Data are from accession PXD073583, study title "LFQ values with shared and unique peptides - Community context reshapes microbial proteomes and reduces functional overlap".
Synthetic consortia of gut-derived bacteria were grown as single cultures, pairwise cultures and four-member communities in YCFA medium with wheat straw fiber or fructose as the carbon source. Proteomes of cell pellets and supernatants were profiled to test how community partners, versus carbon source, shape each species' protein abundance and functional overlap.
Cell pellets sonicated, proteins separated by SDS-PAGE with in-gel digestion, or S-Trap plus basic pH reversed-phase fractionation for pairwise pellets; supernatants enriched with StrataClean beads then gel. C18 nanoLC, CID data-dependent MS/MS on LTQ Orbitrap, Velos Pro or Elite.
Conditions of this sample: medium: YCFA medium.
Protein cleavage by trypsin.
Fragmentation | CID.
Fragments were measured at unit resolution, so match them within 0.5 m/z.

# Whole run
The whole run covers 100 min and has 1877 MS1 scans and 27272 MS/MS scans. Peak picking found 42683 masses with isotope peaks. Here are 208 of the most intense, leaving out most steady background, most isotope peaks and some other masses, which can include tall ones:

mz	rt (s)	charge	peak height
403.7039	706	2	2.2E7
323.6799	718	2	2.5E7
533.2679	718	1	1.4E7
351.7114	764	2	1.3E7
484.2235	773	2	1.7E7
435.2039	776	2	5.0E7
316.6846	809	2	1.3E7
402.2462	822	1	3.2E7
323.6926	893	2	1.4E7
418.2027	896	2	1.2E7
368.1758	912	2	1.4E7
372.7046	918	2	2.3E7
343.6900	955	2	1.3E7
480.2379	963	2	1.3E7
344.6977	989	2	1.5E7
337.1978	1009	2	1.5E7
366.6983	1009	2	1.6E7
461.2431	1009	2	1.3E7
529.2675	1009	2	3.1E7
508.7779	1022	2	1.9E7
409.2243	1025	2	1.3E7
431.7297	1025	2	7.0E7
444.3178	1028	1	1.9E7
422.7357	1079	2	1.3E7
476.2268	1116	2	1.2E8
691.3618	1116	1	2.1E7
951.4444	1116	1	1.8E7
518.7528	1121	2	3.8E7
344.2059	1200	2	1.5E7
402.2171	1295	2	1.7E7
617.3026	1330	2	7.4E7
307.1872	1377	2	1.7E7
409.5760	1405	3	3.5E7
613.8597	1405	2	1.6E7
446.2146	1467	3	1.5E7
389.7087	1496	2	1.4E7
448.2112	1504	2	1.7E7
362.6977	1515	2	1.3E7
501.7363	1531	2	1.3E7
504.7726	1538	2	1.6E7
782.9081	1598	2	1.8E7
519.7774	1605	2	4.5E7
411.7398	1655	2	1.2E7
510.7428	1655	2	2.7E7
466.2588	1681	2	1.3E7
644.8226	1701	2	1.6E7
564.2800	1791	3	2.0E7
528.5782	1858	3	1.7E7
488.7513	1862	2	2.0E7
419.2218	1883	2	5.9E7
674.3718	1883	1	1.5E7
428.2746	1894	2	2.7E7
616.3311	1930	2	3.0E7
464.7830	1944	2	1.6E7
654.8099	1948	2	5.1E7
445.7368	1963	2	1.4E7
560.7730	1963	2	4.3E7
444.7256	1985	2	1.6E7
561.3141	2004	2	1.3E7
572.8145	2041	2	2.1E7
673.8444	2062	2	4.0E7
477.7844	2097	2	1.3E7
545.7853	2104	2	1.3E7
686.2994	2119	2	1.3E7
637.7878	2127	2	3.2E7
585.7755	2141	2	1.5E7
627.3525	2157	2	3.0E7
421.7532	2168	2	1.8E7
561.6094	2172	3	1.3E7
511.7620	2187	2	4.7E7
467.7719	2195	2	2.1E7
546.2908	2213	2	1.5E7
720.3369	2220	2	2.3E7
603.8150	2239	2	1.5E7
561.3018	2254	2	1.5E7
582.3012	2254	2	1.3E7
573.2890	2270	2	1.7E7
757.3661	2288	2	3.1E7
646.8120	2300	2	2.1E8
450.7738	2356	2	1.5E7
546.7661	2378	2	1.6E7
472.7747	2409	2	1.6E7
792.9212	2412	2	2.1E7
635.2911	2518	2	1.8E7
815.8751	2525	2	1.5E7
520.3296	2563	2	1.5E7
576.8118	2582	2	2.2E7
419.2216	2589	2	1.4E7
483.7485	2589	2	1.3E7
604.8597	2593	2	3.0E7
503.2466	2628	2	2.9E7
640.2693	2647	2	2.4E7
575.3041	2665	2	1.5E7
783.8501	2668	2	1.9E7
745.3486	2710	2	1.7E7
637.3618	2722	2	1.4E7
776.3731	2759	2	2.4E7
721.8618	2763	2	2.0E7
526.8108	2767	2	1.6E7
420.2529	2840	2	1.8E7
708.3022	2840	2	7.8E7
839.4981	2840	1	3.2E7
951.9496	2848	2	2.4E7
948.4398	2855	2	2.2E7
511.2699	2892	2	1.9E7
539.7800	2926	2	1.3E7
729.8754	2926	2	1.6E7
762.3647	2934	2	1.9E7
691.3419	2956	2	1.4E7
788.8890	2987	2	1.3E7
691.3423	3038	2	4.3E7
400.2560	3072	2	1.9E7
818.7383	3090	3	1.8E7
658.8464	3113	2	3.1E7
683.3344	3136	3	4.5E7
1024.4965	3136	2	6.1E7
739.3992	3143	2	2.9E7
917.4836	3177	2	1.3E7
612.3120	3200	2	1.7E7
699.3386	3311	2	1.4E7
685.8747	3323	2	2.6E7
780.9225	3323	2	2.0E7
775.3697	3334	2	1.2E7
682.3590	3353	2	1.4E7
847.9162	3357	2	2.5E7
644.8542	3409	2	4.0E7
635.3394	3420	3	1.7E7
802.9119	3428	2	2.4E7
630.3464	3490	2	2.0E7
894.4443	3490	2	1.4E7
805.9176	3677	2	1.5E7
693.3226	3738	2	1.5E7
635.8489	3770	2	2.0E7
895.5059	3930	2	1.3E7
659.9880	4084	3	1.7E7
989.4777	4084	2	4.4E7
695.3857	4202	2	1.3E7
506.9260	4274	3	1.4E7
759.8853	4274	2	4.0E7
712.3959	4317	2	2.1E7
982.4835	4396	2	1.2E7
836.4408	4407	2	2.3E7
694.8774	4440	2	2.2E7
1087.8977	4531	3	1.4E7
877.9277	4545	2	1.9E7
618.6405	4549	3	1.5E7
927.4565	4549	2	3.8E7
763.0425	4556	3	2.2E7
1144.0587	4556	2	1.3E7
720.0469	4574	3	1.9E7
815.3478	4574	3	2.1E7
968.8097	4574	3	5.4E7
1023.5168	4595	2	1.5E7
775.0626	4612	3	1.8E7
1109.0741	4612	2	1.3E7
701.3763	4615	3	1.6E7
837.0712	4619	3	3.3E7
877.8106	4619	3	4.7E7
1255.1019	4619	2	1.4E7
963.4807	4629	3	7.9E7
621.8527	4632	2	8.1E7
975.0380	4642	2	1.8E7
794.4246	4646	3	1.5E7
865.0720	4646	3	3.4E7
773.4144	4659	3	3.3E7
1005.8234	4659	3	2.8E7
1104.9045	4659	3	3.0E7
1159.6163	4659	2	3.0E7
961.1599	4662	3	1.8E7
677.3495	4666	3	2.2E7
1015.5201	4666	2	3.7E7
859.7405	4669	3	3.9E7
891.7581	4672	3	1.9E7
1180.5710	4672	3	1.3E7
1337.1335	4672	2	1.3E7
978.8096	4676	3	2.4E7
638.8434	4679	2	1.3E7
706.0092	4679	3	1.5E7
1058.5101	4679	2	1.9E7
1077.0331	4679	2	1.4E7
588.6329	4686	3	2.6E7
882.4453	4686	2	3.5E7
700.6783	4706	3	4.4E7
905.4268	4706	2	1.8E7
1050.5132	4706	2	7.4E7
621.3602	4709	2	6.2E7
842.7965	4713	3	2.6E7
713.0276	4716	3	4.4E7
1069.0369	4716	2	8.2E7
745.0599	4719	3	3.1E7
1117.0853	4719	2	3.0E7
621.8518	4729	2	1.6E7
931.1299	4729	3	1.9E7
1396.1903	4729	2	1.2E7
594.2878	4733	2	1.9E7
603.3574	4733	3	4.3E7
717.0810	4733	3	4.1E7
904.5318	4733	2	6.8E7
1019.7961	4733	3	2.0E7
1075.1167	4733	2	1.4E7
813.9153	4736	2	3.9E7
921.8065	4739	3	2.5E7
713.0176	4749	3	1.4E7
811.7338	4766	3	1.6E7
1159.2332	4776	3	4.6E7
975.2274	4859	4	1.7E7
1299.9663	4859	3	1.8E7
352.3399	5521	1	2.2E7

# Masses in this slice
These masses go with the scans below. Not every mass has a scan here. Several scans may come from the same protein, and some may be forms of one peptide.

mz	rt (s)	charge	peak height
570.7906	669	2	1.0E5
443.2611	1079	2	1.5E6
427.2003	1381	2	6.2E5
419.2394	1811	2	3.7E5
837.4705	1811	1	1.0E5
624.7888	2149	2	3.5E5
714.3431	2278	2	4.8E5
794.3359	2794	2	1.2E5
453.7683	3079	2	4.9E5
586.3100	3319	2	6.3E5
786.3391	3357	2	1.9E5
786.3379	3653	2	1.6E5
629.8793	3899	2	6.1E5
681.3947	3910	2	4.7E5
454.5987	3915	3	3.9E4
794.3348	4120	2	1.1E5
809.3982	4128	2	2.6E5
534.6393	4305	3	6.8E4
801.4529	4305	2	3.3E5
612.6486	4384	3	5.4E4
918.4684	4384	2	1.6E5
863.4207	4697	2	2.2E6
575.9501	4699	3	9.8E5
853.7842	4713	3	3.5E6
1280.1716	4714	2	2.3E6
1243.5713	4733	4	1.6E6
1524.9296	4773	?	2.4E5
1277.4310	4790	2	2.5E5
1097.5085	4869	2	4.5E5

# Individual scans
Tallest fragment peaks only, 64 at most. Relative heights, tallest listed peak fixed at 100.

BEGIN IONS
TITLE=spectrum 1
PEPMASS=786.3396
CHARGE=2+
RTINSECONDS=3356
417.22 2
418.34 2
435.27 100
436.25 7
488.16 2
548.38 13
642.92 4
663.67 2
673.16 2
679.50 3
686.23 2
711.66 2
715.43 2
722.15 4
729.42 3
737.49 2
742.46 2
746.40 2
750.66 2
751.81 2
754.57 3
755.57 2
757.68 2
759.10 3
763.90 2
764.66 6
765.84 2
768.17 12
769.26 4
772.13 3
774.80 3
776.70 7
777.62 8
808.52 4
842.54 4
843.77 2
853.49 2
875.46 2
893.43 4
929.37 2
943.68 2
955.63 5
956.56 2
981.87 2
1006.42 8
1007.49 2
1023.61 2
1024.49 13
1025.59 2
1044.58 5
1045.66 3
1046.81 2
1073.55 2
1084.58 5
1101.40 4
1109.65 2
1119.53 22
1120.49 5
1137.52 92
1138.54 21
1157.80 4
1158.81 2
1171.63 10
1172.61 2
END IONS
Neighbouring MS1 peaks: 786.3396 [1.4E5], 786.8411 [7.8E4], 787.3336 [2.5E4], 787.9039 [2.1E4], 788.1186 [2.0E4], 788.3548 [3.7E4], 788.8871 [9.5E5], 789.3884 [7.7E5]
Peak annotations:
435.27	y3
548.38	y4
679.50	y5
808.52	y6
955.63	y7
1084.58	y8
1171.63	y9
642.92	y10++
893.43	b8
1024.49	b9
1137.52	b10
418.34	y3-NH3
1006.42	b9-H2O
1119.53	b10-H2O
777.62	prec-H2O++
436.25	y3 iso1
956.56	y7 iso1
1007.49	b9-H2O iso1
1025.59	b9 iso1
1120.49	b10-H2O iso1
1138.54	b10 iso1
1172.61	y9 iso1
Peptide matches:
1) DGDLSEM[Oxidation]EMIPYR (0.99)

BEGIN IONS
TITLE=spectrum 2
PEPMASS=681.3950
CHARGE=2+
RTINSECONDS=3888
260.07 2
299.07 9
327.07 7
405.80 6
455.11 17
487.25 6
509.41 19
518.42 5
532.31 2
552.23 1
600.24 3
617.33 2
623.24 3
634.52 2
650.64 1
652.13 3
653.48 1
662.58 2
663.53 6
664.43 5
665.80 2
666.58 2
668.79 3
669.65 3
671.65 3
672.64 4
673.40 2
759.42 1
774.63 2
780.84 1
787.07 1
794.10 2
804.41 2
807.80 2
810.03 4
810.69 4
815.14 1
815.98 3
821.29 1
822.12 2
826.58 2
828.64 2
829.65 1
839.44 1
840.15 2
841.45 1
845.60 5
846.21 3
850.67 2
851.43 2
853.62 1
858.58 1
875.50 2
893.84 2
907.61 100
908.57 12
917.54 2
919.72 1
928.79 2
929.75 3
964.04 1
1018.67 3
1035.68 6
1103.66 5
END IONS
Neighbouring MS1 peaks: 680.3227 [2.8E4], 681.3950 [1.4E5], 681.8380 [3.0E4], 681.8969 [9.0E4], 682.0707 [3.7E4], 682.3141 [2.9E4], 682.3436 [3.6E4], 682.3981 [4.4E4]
Peak annotations:
487.25	y4
405.80	y7++
907.61	y8
1035.68	y9
518.42	y9++
327.07	b2
455.11	b3
875.50	b7
1018.67	y9-NH3
509.41	y9-H2O++
299.07	a2
908.57	y8 iso1
Peptide matches:
1) YYQPPLINIIK (0.99)

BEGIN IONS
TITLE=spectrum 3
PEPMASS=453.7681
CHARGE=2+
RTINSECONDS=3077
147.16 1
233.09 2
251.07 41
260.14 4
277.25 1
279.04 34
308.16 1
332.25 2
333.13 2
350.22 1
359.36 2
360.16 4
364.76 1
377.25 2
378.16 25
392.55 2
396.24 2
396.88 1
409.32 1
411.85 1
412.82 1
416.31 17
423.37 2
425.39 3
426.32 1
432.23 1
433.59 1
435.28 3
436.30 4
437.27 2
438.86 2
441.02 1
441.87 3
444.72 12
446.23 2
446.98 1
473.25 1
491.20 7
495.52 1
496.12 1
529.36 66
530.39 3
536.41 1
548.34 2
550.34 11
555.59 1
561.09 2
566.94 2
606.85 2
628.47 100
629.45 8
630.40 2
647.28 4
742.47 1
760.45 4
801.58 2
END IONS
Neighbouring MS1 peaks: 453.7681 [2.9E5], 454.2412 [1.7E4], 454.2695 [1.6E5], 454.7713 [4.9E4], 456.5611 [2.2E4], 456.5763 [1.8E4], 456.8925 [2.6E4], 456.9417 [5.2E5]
Peak annotations:
260.14	y2
416.31	y4
529.36	y5
628.47	y6
279.04	b2
378.16	b3
491.20	b4
647.28	b6
760.45	b7
360.16	b3-H2O
251.07	a2
444.72	prec-H2O++
629.45	y6 iso1
Peptide matches:
1) DYVIGVIK (0.99)

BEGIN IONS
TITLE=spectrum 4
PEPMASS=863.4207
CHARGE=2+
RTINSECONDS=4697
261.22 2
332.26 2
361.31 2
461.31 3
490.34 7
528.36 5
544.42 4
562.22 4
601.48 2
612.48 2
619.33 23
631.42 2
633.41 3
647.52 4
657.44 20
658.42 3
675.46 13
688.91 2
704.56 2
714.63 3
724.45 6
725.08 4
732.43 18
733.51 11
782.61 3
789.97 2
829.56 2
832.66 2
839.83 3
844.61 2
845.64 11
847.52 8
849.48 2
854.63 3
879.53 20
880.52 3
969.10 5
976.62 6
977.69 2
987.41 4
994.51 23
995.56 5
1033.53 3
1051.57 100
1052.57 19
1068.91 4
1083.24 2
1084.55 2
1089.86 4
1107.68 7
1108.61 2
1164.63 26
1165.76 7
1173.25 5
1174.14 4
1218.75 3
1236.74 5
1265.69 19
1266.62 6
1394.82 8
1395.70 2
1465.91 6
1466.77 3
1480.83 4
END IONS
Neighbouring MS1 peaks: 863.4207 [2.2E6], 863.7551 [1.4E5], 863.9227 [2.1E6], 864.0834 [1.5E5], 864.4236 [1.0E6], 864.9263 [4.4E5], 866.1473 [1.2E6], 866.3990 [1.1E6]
Peak annotations:
361.31	y3
490.34	y4
619.33	y5
732.43	y6
879.53	y7
994.51	y8
1051.57	y9
1164.63	y10
1265.69	y11
633.41	y11++
1394.82	y12
1465.91	y13
261.22	b2
332.26	b3
461.31	b4
675.46	b6
847.52	b8
1107.68	b10
1236.74	b11
1480.83	b13
1033.53	y9-H2O
544.42	b5-H2O
657.44	b6-H2O
829.56	b8-H2O
1218.75	b11-H2O
647.52	a6
704.56	a7
854.63	prec-H2O++
733.51	y6 iso1
880.52	y7 iso1
995.56	y8 iso1
1052.57	y9 iso1
1108.61	b10 iso1
1165.76	y10 iso1
1266.62	y11 iso1
1395.70	y12 iso1
1466.77	y13 iso1
Peptide matches:
1) FLAETLGDFLEEDAR (0.99)

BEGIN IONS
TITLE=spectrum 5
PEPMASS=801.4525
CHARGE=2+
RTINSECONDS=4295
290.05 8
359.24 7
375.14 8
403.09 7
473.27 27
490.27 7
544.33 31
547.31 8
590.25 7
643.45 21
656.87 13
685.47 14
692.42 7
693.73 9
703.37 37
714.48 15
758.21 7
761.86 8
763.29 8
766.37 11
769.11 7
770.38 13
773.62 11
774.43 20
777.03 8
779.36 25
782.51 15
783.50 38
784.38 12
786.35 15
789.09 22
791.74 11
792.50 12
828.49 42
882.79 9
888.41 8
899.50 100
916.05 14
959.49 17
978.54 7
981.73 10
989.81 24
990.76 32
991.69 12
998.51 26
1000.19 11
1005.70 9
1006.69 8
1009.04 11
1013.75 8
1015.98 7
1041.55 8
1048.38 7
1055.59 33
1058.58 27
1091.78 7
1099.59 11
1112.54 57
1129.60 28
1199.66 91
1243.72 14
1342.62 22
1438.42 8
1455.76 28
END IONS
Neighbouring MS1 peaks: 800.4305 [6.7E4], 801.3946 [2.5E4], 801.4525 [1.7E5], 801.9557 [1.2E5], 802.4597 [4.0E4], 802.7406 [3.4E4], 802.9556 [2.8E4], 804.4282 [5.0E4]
Peak annotations:
359.24	y3
473.27	y4
544.33	y5
643.45	y6
714.48	y7
828.49	y8
899.50	y9
998.51	y10
1055.59	y11
1112.54	y12
1199.66	y13
656.87	y14++
692.42	y15++
290.05	b3
403.09	b4
490.27	b5
547.31	b6
703.37	b8
774.43	b9
888.41	b10
959.49	b11
1058.58	b12
1129.60	b13
1243.72	b14
1342.62	b15
1455.76	b16
1041.55	b12-NH3
375.14	a4
792.50	prec-H2O++
Peptide matches:
1) AFAISGGVANAVANVIK (0.99)

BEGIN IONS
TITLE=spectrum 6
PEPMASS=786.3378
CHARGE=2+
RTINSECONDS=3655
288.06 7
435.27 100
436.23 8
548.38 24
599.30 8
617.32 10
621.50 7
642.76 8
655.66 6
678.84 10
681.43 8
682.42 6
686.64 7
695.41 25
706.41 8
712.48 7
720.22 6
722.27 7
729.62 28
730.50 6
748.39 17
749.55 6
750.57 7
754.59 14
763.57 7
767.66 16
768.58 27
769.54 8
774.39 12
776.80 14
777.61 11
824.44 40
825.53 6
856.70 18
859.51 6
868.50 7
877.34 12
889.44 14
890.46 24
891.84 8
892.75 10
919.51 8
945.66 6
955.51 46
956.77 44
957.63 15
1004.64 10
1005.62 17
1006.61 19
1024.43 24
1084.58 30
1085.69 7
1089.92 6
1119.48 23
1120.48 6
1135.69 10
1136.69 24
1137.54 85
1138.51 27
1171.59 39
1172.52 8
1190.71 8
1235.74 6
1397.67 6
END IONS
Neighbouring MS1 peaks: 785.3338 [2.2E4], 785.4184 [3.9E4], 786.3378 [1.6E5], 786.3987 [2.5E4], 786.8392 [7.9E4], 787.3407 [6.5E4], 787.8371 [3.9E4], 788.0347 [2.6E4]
Same precursor as scan 1, but 5 min later. A modification may sit on another residue here, which would move the fragments between the two sites. Recurring here: scan 1's b9, b10, y3, y4, y7, y8 and y9.
Peak annotations:
435.27	y3
548.38	y4
695.41	y5
824.44	y6
955.51	y7
1084.58	y8
1171.59	y9
288.06	b3
617.32	b6
748.39	b7
877.34	b8
1024.43	b9
1137.54	b10
1397.67	b12
599.30	b6-H2O
859.51	b8-H2O
1119.48	b10-H2O
436.23	y3 iso1
749.55	b7 iso1
825.53	y6 iso1
1085.69	y8 iso1
1120.48	b10-H2O iso1
1138.51	b10 iso1
1172.52	y9 iso1
Peptide matches:
1) DGDLSEMEM[Oxidation]IPYR (0.99)

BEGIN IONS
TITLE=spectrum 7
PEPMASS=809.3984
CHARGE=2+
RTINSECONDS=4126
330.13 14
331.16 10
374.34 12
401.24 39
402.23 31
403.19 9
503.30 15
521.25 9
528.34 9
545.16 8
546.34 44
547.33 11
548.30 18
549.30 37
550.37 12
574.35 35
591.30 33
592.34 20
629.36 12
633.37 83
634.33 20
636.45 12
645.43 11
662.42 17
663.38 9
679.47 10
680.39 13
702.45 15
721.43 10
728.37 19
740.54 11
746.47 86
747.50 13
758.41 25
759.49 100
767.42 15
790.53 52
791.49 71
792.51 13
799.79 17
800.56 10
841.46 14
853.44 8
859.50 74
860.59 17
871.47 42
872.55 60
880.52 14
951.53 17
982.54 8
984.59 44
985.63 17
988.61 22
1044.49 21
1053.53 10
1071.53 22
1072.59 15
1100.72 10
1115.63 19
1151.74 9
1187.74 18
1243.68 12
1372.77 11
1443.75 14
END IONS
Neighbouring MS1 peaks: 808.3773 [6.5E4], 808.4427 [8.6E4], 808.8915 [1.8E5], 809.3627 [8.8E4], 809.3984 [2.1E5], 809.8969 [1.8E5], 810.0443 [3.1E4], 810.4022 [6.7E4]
Peak annotations:
503.30	y4
574.35	y5
702.45	y6
759.49	y7
872.55	y8
985.63	y9
1100.72	y10
1187.74	y11
633.37	b6
746.47	b7
859.50	b8
1044.49	b10
1115.63	b11
1243.68	b12
1372.77	b13
1443.75	b14
728.37	b7-H2O
841.46	b8-H2O
634.33	b6 iso1
747.50	b7 iso1
860.59	b8 iso1
Peptide matches:
1) GEMLSDILGQAQEAR (0.99)

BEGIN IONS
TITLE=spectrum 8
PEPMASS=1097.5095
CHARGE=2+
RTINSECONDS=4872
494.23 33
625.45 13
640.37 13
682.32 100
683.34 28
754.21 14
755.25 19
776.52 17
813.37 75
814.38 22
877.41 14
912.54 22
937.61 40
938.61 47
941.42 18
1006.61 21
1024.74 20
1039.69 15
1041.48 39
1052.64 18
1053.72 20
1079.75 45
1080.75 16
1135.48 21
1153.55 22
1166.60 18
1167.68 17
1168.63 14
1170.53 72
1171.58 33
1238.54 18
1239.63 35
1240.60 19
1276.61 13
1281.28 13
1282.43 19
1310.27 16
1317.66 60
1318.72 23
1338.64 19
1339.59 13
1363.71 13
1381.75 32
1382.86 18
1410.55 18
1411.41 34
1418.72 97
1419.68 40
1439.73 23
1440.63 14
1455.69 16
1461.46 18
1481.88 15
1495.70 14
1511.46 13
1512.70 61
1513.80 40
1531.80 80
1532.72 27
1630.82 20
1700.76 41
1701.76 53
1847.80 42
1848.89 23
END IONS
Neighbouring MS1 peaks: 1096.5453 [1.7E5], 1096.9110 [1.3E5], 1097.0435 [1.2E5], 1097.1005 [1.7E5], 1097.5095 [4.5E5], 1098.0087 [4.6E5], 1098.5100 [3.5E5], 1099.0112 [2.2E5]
Peak annotations:
494.23	y4
625.45	y5
682.32	y6
813.37	y7
912.54	y8
1041.48	y9
1170.53	y10
1317.66	y11
1418.72	y12
1531.80	y13
1630.82	y14
776.52	b7
877.41	b8
1153.55	b10
1381.75	b12
1512.70	b13
1700.76	b15
1847.80	b16
1135.48	b10-H2O
1363.71	b12-H2O
683.34	y6 iso1
814.38	y7 iso1
1171.58	y10 iso1
1318.72	y11 iso1
1382.86	b12 iso1
1419.68	y12 iso1
1513.80	b13 iso1
1532.72	y13 iso1
1701.76	b15 iso1
1848.89	b16 iso1
Peptide matches:
1) SDVDFVLTFEEVMGMFEAK (0.99)

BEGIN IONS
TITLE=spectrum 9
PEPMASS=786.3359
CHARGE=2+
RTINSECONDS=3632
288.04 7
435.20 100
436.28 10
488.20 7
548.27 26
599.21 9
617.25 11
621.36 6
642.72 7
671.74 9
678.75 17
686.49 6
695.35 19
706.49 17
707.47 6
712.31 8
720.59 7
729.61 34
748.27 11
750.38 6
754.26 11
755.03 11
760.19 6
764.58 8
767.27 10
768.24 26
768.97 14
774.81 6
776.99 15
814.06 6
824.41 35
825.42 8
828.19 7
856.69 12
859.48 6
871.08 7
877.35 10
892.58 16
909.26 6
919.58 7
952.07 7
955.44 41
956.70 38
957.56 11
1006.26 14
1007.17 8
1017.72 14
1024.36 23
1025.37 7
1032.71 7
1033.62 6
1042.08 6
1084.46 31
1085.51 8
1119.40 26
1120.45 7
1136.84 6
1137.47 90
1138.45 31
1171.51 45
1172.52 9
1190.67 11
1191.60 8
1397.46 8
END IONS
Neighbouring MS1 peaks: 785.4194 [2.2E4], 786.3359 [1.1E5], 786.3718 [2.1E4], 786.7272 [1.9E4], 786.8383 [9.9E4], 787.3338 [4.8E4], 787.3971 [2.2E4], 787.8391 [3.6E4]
Same precursor as scan 6 and at about the same time. Shared peaks include that scan's b12, y3, y4, y5, y6, y7, y8 and y9.
Peak annotations:
435.20	y3
548.27	y4
695.35	y5
824.41	y6
955.44	y7
1084.46	y8
1171.51	y9
642.72	y10++
288.04	b3
488.20	b5
617.25	b6
748.27	b7
877.35	b8
1024.36	b9
1137.47	b10
1397.46	b12
599.21	b6-H2O
1006.26	b9-H2O
1119.40	b10-H2O
436.28	y3 iso1
825.42	y6 iso1
1007.17	b9-H2O iso1
1025.37	b9 iso1
1085.51	y8 iso1
1138.45	b10 iso1
1172.52	y9 iso1
Peptide matches:
1) DGDLSEMEM[Oxidation]IPYR (0.99)

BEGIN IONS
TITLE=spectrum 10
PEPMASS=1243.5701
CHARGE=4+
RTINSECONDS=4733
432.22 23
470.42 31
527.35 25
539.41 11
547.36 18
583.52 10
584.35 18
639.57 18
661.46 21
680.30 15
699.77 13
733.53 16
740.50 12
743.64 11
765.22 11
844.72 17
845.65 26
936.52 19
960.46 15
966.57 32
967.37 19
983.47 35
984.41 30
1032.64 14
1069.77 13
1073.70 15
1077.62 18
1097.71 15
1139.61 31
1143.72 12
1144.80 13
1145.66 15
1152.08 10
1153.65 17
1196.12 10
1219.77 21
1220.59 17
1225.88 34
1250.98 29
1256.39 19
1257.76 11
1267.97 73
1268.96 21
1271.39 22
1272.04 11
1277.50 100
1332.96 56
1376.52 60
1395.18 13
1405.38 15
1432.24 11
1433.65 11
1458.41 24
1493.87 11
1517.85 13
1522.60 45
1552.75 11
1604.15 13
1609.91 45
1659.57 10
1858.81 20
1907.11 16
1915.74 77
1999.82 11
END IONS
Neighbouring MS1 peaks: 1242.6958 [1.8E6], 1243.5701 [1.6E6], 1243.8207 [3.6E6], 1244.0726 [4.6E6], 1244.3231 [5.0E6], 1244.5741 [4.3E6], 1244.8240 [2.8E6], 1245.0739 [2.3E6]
Peak annotations: -
Peptide matches: no peptide assigned

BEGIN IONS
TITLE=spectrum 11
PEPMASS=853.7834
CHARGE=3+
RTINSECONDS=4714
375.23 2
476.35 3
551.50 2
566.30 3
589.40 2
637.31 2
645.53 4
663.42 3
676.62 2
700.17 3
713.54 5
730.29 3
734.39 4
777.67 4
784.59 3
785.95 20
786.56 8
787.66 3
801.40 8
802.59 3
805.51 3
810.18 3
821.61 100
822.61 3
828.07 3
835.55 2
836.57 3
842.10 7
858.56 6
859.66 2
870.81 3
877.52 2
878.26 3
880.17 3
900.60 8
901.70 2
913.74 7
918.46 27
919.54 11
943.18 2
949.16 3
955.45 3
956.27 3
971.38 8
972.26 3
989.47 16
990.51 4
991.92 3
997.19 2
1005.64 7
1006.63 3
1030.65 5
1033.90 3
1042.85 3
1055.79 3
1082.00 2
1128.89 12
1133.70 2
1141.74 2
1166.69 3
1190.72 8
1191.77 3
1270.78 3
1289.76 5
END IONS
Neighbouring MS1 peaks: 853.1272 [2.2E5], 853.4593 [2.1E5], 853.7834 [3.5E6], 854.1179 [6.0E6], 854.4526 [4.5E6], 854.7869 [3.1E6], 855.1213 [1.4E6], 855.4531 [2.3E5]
Peak annotations:
375.23	y3
476.35	y4
589.40	y5
801.40	y7
858.56	y8
1005.64	y9
1133.70	y10
1190.72	y11
1289.76	y12
785.95	y15++
821.61	y16++
878.26	y17++
913.74	y18++
949.16	y19++
1030.65	y20++
1128.89	y22++
663.42	b6
734.39	b7
805.51	b8
918.46	b9
989.47	b10
1270.78	b13
802.59	y7 iso1
859.66	y8 iso1
919.54	b9 iso1
990.51	b10 iso1
1006.63	y9 iso1
1191.77	y11 iso1
Peptide matches:
1) SDTPVYAAIAPAIVGQFGPDLTLDK (0.99)

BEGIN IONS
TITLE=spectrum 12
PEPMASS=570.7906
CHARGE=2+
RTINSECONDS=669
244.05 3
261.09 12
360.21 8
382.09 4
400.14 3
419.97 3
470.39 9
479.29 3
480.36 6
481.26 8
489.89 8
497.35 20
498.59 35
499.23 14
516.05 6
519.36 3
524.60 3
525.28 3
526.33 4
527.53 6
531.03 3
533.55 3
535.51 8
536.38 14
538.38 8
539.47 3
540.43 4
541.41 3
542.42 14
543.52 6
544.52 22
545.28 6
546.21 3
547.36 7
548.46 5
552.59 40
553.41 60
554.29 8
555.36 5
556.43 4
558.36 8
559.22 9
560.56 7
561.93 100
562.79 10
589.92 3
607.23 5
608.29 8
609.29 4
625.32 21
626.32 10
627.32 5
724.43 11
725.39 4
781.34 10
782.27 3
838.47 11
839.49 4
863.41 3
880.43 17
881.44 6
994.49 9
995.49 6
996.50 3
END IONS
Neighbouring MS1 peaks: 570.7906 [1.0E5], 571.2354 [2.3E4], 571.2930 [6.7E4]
Peak annotations: -
Peptide matches: no reliable match

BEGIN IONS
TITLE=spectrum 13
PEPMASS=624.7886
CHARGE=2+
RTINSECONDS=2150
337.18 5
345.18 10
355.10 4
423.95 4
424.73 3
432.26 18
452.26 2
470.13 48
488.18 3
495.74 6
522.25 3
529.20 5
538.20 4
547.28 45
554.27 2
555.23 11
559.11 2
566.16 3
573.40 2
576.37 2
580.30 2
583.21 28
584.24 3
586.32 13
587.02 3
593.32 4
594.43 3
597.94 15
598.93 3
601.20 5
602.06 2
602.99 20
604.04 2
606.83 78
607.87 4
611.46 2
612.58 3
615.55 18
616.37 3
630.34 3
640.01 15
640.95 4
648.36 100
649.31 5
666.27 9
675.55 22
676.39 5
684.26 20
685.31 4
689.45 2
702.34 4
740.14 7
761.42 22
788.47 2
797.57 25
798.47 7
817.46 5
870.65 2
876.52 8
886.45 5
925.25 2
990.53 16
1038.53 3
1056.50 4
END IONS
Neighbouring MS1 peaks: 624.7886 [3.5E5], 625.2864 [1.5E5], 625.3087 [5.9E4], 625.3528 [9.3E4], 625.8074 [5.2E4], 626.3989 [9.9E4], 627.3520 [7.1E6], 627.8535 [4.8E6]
Peak annotations:
432.26	y4
547.28	y5
648.36	y6
761.42	y7
876.52	y8
990.53	y9
495.74	y9++
488.18	b4
601.20	b5
702.34	b6
817.46	b7
529.20	y5-H2O
630.34	y6-H2O
355.10	b3-H2O
470.13	b4-H2O
583.21	b5-H2O
684.26	b6-H2O
1056.50	b10-H2O
345.18	y3 or a3
615.55	prec-H2O++
602.06	b5 iso1
649.31	y6 iso1
Peptide matches:
1) EENDLTDSGLR (0.99)

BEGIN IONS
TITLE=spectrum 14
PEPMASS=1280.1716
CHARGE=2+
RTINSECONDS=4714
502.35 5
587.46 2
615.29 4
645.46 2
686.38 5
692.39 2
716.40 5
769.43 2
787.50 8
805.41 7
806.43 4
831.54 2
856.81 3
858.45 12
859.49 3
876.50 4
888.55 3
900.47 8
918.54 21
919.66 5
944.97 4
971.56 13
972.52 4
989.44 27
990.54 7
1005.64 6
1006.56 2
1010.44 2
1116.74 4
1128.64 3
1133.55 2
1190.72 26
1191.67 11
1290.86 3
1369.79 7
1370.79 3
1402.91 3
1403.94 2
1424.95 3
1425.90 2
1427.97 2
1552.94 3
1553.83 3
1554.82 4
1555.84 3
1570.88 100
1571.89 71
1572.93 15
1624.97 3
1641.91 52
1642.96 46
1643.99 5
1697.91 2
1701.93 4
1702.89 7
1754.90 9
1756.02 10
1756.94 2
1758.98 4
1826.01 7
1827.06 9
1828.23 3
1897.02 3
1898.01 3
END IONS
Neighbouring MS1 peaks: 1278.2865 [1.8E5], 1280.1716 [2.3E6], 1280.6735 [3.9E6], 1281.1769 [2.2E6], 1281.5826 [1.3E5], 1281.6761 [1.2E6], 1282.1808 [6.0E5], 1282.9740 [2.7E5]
Same neutral mass as scan 11, at another charge and at about the same time. The peaks in common include scan 11's b8, b9, b10, y8, y9, y10, y11 and y22++.
Peak annotations:
858.45	y8
1005.64	y9
1133.55	y10
1190.72	y11
1402.91	y13
1570.88	y15
1641.91	y16
1754.90	y17
1826.01	y18
1897.02	y19
1128.64	y22++
805.41	b8
918.54	b9
989.44	b10
1369.79	b14
1554.82	b16
1701.93	b17
1758.98	b18
686.38	y6-H2O
1552.94	y15-H2O
1624.97	y16-NH3
716.40	b7-H2O
787.50	b8-H2O
900.47	b9-H2O
971.56	b10-H2O
806.43	b8 iso1
859.49	y8 iso1
919.66	b9 iso1
990.54	b10 iso1
1006.56	y9 iso1
1191.67	y11 iso1
1370.79	b14 iso1
1403.94	y13 iso1
1555.84	b16 iso1
1571.89	y15 iso1
1642.96	y16 iso1
1756.02	y17 iso1
1827.06	y18 iso1
1898.01	y19 iso1
Peptide matches:
1) SDTPVYAAIAPAIVGQFGPDLTLDK (0.99)

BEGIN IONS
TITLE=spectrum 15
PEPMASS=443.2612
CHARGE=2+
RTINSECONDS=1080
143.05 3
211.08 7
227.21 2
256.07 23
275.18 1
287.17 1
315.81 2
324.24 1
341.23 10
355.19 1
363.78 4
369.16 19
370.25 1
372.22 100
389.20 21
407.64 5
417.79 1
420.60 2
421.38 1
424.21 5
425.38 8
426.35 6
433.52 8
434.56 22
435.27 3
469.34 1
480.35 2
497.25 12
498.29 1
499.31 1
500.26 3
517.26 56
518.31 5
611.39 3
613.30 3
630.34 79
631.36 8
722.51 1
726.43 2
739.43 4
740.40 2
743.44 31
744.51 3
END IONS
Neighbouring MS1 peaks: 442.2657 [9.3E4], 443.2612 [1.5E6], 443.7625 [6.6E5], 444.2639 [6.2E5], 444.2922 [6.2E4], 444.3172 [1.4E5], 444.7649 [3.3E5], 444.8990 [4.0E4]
Peak annotations:
275.18	y2
389.20	y3
517.26	y4
630.34	y5
743.44	y6
372.22	y6++
407.64	y7++
143.05	b2
256.07	b3
369.16	b4
497.25	b5
611.39	b6
739.43	b7
500.26	y4-NH3
613.30	y5-NH3
480.35	b5-NH3
341.23	a4
434.56	prec-H2O++
370.25	b4 iso1
498.29	b5 iso1
518.31	y4 iso1
631.36	y5 iso1
740.40	b7 iso1
744.51	y6 iso1
Peptide matches:
1) AAILQNQK (0.99)

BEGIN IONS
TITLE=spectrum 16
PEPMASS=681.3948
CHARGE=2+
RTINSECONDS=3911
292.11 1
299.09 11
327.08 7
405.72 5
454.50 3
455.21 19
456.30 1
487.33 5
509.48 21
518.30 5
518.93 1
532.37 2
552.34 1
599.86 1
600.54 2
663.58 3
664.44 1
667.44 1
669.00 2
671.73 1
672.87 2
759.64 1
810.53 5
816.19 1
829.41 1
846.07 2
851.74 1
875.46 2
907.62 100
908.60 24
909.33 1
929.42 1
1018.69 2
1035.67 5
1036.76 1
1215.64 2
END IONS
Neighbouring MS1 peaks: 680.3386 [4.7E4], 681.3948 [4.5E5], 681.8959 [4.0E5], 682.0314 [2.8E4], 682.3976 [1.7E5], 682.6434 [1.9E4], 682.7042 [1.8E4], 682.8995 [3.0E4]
The same precursor as scan 2 and at about the same time. Shared peaks include that scan's b2, b3, b7, y4, y7++, y8, y9 and y9++.
Peak annotations:
487.33	y4
600.54	y5
810.53	y7
405.72	y7++
907.62	y8
454.50	y8++
1035.67	y9
518.30	y9++
327.08	b2
455.21	b3
875.46	b7
1215.64	b10
1018.69	y9-NH3
509.48	y9-H2O++
299.09	a2
456.30	b3 iso1
908.60	y8 iso1
1036.76	y9 iso1
Peptide matches:
1) YYQPPLINIIK (0.99)

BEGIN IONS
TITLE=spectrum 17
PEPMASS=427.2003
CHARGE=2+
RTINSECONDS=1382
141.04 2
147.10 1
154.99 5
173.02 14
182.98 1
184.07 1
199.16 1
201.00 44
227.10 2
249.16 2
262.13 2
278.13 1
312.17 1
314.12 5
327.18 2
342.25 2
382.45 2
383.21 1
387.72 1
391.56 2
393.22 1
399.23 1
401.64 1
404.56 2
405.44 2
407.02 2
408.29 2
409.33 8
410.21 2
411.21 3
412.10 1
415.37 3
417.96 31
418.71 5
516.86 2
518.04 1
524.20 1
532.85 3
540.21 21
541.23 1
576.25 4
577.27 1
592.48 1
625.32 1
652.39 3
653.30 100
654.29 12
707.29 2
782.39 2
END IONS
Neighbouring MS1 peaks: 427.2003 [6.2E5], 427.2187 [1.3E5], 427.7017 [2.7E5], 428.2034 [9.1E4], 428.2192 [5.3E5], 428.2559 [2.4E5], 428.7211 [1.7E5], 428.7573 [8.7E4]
Peak annotations:
262.13	y2
540.21	y4
653.30	y5
201.00	b2
314.12	b3
408.29	y3-NH3
411.21	b4-H2O
173.02	a2
417.96	prec-H2O++
412.10	b4-H2O iso1
541.23	y4 iso1
654.29	y5 iso1
Peptide matches:
1) AEIDYDK (0.75)
2) anything else (0.25)

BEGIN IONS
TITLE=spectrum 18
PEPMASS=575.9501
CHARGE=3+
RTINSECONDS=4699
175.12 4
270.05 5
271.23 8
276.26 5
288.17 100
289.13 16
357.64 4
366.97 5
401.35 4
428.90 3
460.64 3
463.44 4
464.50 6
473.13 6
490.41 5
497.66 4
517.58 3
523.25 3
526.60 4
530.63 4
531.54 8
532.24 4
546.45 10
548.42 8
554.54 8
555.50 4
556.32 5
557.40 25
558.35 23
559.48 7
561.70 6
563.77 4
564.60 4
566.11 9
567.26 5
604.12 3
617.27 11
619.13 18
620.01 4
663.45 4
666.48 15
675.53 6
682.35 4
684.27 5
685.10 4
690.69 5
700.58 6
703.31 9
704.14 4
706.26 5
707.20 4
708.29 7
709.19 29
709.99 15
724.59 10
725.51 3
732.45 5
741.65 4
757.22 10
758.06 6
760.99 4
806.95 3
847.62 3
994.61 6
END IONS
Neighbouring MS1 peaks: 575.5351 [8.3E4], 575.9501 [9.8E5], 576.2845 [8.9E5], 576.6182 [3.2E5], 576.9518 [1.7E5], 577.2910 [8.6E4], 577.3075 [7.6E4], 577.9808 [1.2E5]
Peak annotations:
175.12	y1
554.54	b10++
724.59	y13-H2O++
619.13	y5 or b11++
Peptide matches:
1) FLAETLGDFLEEDAR (0.90)

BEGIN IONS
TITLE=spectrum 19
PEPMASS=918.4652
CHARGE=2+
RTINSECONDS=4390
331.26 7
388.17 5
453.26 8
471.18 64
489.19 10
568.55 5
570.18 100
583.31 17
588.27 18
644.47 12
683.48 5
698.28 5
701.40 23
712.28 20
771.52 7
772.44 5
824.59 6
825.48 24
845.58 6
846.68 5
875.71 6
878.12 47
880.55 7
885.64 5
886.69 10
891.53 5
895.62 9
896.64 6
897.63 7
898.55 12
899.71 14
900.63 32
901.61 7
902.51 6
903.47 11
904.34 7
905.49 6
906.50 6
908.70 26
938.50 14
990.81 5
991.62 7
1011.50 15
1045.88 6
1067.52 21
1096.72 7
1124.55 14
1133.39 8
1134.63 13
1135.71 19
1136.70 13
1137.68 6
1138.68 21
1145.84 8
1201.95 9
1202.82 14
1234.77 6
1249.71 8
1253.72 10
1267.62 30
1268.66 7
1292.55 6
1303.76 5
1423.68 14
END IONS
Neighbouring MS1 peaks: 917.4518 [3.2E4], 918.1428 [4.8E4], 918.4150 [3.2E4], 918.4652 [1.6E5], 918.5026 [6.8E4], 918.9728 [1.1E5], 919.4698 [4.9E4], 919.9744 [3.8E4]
Peak annotations:
583.31	y5
712.28	y6
825.48	y7
938.50	y8
1067.52	y9
1138.68	y10
570.18	y10++
1267.62	y11
1423.68	y13
698.28	b7
898.55	b9
1011.50	b10
1124.55	b11
1253.72	b12
1249.71	y11-H2O
453.26	b5-NH3
880.55	b9-H2O
1096.72	a11
1268.66	y11 iso1
Peptide matches:
1) IGLEGVEAELIEN[Deamidated]GYTK (0.90)

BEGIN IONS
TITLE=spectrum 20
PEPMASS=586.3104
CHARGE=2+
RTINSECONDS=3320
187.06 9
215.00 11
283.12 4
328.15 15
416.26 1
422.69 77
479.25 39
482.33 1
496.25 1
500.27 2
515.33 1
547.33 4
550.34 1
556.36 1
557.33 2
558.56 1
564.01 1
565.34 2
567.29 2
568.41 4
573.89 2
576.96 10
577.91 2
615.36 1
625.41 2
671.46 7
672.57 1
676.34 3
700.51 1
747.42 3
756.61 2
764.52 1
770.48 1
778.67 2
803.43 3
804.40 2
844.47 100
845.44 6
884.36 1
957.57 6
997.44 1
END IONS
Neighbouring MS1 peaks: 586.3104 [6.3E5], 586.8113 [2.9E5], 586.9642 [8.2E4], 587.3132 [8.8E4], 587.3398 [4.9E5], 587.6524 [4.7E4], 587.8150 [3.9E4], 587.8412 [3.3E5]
Peak annotations:
416.26	y3
547.33	y4
676.34	y5
747.42	y6
844.47	y7
422.69	y7++
957.57	y8
479.25	y8++
215.00	b2
328.15	b3
625.41	b6
187.06	a2
576.96	prec-H2O++
845.44	y7 iso1
Peptide matches:
1) DVLPAEMQLR (0.99)

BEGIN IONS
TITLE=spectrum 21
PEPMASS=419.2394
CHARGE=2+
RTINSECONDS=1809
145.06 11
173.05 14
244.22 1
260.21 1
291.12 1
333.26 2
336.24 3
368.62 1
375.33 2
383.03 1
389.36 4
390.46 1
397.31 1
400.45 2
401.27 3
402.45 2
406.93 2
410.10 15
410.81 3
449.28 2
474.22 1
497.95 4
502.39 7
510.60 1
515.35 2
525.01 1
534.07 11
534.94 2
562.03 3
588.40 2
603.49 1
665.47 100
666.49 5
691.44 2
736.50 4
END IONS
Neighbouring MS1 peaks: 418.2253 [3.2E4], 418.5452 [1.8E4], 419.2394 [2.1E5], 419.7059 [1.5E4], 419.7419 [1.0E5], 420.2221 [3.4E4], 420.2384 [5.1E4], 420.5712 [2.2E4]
Peak annotations:
389.36	y3
502.39	y4
665.47	y5
333.26	y5++
736.50	y6
173.05	b2
336.24	b3
449.28	b4
691.44	b6
145.06	a2
410.10	prec-H2O++
390.46	y3 iso1
666.49	y5 iso1
Peptide matches:
1) TAYLIEK (0.99)

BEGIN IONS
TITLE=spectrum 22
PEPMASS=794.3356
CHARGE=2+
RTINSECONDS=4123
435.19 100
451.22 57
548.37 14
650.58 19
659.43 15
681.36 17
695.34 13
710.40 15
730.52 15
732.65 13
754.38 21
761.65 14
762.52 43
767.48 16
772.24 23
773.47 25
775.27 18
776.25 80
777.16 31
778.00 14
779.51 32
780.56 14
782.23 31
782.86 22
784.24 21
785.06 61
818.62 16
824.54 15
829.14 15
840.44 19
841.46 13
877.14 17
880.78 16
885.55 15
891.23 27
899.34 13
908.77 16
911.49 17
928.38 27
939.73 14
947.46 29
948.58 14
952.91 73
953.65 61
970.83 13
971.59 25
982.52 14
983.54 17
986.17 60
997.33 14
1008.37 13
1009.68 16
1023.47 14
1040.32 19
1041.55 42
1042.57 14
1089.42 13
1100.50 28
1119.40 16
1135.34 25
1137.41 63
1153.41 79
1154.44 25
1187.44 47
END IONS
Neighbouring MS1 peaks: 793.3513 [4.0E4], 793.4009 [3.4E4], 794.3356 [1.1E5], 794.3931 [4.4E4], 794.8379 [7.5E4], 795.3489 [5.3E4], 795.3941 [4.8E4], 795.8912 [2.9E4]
Against scan 1, this peptide measures about 15.99 Da heavier. The peaks in common include that scan's y3 and y4. Moved by the same mass: that scan's b9 to 1040.32, b10 to 1153.41, y5 to 695.34, y8 to 1100.50, y9 to 1187.44.
Peak annotations:
435.19	y3
548.37	y4
695.34	y5
1100.50	y8
1187.44	y9
1040.32	b9
1153.41	b10
1135.34	b10-H2O
785.06	prec-H2O++
1154.44	b10 iso1
Peptide matches:
1) DGDLSEM[Oxidation]EM[Oxidation]IPYR (0.99)

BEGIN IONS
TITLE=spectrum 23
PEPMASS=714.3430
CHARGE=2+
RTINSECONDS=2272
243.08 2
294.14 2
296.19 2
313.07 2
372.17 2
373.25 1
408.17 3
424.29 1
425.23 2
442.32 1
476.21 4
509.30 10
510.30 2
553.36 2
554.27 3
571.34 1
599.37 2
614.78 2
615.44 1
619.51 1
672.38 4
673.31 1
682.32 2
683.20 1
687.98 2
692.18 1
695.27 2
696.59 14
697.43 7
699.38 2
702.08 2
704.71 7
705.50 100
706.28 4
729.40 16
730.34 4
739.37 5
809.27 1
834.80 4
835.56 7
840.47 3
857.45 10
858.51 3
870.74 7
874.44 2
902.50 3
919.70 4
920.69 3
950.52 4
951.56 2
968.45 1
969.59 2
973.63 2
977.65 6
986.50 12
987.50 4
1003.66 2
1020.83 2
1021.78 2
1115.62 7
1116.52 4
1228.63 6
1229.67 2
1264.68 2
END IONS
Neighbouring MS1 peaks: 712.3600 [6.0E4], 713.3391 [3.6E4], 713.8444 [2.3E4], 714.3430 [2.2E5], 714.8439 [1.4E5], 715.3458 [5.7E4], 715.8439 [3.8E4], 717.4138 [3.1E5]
Peak annotations:
408.17	y3
509.30	y4
672.38	y5
729.40	y6
857.45	y7
986.50	y8
1115.62	y9
1228.63	y10
614.78	y10++
699.38	b6
840.47	y7-NH3
425.23	b4-NH3
554.27	b5-NH3
682.32	b6-NH3
739.37	b7-NH3
902.50	b8-NH3
1264.68	b11-NH3
705.50	prec-H2O++
510.30	y4 iso1
673.31	y5 iso1
730.34	y6 iso1
858.51	y7 iso1
987.50	y8 iso1
1229.67	y10 iso1
Peptide matches:
1) QALEEQGYTNFK (0.99)

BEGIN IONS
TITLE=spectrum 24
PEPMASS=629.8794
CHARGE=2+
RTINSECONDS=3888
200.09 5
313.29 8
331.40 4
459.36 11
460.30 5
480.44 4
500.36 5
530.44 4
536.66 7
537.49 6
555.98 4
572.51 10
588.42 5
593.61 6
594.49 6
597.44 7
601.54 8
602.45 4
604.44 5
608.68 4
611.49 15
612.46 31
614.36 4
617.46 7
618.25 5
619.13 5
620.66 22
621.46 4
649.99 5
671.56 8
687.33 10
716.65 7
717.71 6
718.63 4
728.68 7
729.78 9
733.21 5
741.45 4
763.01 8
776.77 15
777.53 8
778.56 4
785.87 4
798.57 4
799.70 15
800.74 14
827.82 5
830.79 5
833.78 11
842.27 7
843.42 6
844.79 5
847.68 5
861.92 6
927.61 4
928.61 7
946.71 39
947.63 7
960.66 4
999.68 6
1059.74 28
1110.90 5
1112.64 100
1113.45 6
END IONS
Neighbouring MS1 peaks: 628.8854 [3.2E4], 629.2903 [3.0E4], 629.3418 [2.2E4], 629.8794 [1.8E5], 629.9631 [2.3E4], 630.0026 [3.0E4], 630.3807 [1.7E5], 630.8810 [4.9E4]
Peak annotations:
331.40	y3
459.36	y4
572.51	y5
671.56	y6
799.70	y7
946.71	y8
1059.74	y9
530.44	y9++
594.49	y10++
200.09	b2
588.42	b5
687.33	b6
928.61	b8
999.68	b9
1112.64	b10
947.63	y8 iso1
1113.45	b10 iso1
Peptide matches:
1) AQIFQVIQAIK (0.99)

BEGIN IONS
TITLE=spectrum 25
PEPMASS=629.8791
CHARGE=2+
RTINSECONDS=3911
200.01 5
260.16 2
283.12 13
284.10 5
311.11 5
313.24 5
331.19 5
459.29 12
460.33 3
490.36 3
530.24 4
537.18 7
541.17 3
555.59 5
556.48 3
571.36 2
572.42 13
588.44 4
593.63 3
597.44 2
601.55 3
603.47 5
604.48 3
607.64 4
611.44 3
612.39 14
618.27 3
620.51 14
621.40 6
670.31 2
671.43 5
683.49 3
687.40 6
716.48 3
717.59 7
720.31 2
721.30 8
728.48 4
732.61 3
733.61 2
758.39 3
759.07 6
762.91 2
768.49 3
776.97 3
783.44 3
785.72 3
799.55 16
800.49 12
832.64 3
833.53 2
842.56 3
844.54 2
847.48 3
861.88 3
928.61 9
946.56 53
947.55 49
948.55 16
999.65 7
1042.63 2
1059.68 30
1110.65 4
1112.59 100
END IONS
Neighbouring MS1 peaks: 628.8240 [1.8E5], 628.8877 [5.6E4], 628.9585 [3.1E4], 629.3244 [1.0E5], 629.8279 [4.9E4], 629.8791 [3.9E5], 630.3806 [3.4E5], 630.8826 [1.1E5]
The same precursor as scan 24 and at about the same time. Recurring here: that scan's b10, y3, y4, y5, y6, y7, y8 and y9.
Peak annotations:
260.16	y2
331.19	y3
459.29	y4
572.42	y5
671.43	y6
799.55	y7
946.56	y8
1059.68	y9
588.44	b5
687.40	b6
800.49	b7
928.61	b8
999.65	b9
1112.59	b10
1042.63	y9-NH3
571.36	b5-NH3
670.31	b6-NH3
783.44	b7-NH3
Peptide matches:
1) AQIFQVIQAIK (0.99)

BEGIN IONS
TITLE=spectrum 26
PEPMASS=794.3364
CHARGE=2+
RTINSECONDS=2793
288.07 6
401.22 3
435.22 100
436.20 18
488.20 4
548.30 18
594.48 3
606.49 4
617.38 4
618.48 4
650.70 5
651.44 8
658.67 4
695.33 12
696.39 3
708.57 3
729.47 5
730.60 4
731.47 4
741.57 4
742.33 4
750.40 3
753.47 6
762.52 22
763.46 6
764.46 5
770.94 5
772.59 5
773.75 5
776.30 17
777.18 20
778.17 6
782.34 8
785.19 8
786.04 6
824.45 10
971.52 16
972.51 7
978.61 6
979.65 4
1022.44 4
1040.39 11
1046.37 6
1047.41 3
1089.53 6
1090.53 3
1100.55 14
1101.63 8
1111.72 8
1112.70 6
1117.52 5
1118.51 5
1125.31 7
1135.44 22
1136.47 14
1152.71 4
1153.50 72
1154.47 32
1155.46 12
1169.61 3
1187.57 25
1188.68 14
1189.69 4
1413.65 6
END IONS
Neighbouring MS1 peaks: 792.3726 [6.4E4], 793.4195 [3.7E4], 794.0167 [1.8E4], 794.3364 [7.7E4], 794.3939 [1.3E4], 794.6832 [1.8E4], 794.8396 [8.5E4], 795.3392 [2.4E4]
The same precursor as scan 22, but 22 min earlier. Recurring here: scan 22's b9, b10, y3, y4, y5, y8 and y9.
Peak annotations:
435.22	y3
548.30	y4
695.33	y5
824.45	y6
971.52	y7
1100.55	y8
1187.57	y9
594.48	y9++
288.07	b3
401.22	b4
488.20	b5
617.38	b6
1040.39	b9
1153.50	b10
1413.65	b12
1169.61	y9-H2O
1022.44	b9-H2O
1135.44	b10-H2O
436.20	y3 iso1
696.39	y5 iso1
972.51	y7 iso1
1101.63	y8 iso1
1136.47	b10-H2O iso1
1154.47	b10 iso1
1188.68	y9 iso1
Peptide matches:
1) DGDLSEM[Oxidation]EM[Oxidation]IPYR (0.99)

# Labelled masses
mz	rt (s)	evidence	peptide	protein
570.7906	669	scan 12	unlabelled	-
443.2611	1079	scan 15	AAILQNQK	[FeFe] hydrogenase, group B1/B3 (A0A1M5YPX9)
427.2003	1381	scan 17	AEIDYDK (uncertain)	[FeFe] hydrogenase, group B1/B3 (A0A1M5YPX9), if the peptide is right
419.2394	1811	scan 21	TAYLIEK	Histidine--tRNA ligase (A0A1M5YJ77)
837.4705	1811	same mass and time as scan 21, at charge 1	TAYLIEK	Histidine--tRNA ligase (A0A1M5YJ77)
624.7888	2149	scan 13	EENDLTDSGLR	Histidine--tRNA ligase (A0A1M5YJ77)
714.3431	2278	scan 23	QALEEQGYTNFK	Histidine--tRNA ligase (A0A1M5YJ77)
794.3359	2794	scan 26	DGDLSEM[Oxidation]EM[Oxidation]IPYR	[FeFe] hydrogenase, group B1/B3 (A0A1M5YPX9)
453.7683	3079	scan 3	DYVIGVIK	Histidine--tRNA ligase (A0A1M5YJ77)
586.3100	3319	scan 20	DVLPAEMQLR	Histidine--tRNA ligase (A0A1M5YJ77)
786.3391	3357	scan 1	DGDLSEM[Oxidation]EMIPYR	[FeFe] hydrogenase, group B1/B3 (A0A1M5YPX9)
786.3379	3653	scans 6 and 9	DGDLSEMEM[Oxidation]IPYR	[FeFe] hydrogenase, group B1/B3 (A0A1M5YPX9)
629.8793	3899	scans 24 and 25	AQIFQVIQAIK	[FeFe] hydrogenase, group B1/B3 (A0A1M5YPX9)
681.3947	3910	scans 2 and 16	YYQPPLINIIK	[FeFe] hydrogenase, group B1/B3 (A0A1M5YPX9)
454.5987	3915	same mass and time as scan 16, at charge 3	YYQPPLINIIK	[FeFe] hydrogenase, group B1/B3 (A0A1M5YPX9)
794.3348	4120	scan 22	DGDLSEM[Oxidation]EM[Oxidation]IPYR	[FeFe] hydrogenase, group B1/B3 (A0A1M5YPX9)
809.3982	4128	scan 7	GEMLSDILGQAQEAR	Histidine--tRNA ligase (A0A1M5YJ77)
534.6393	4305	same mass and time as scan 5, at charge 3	AFAISGGVANAVANVIK	[FeFe] hydrogenase, group B1/B3 (A0A1M5YPX9)
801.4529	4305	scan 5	AFAISGGVANAVANVIK	[FeFe] hydrogenase, group B1/B3 (A0A1M5YPX9)
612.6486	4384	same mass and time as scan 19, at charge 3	IGLEGVEAELIEN[Deamidated]GYTK	Histidine--tRNA ligase (A0A1M5YJ77)
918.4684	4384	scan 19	IGLEGVEAELIEN[Deamidated]GYTK	Histidine--tRNA ligase (A0A1M5YJ77)
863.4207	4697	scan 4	FLAETLGDFLEEDAR	Histidine--tRNA ligase (A0A1M5YJ77)
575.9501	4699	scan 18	FLAETLGDFLEEDAR	Histidine--tRNA ligase (A0A1M5YJ77)
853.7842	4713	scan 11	SDTPVYAAIAPAIVGQFGPDLTLDK	[FeFe] hydrogenase, group B1/B3 (A0A1M5YPX9)
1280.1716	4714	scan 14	SDTPVYAAIAPAIVGQFGPDLTLDK	[FeFe] hydrogenase, group B1/B3 (A0A1M5YPX9)
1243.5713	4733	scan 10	unlabelled	-
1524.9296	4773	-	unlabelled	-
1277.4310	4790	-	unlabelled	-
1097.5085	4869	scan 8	SDVDFVLTFEEVMGMFEAK	[FeFe] hydrogenase, group B1/B3 (A0A1M5YPX9)

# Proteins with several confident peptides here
- Scans 1, 2, 5, 6, 8, 9, 11, 14, 15, 16, 22, 24, 25 and 26: 7 peptides of [FeFe] hydrogenase, group B1/B3 (SAMN02745229_01661, A0A1M5YPX9, Butyrivibrio fibrisolvens). These scans cover residues 30-42, 96-106, 219-254, 362-380, 402-418 and 478-485 of its 508 residues. Scan 17 may belong here too.
- Scans 3, 4, 7, 13, 18, 19, 20, 21 and 23: 8 peptides of Histidine--tRNA ligase (SAMN02745229_01537, A0A1M5YJ77, Butyrivibrio fibrisolvens). These scans cover residues 13-30, 81-91, 207-223, 247-261, 358-364, 368-382 and 402-413 of its 421 residues.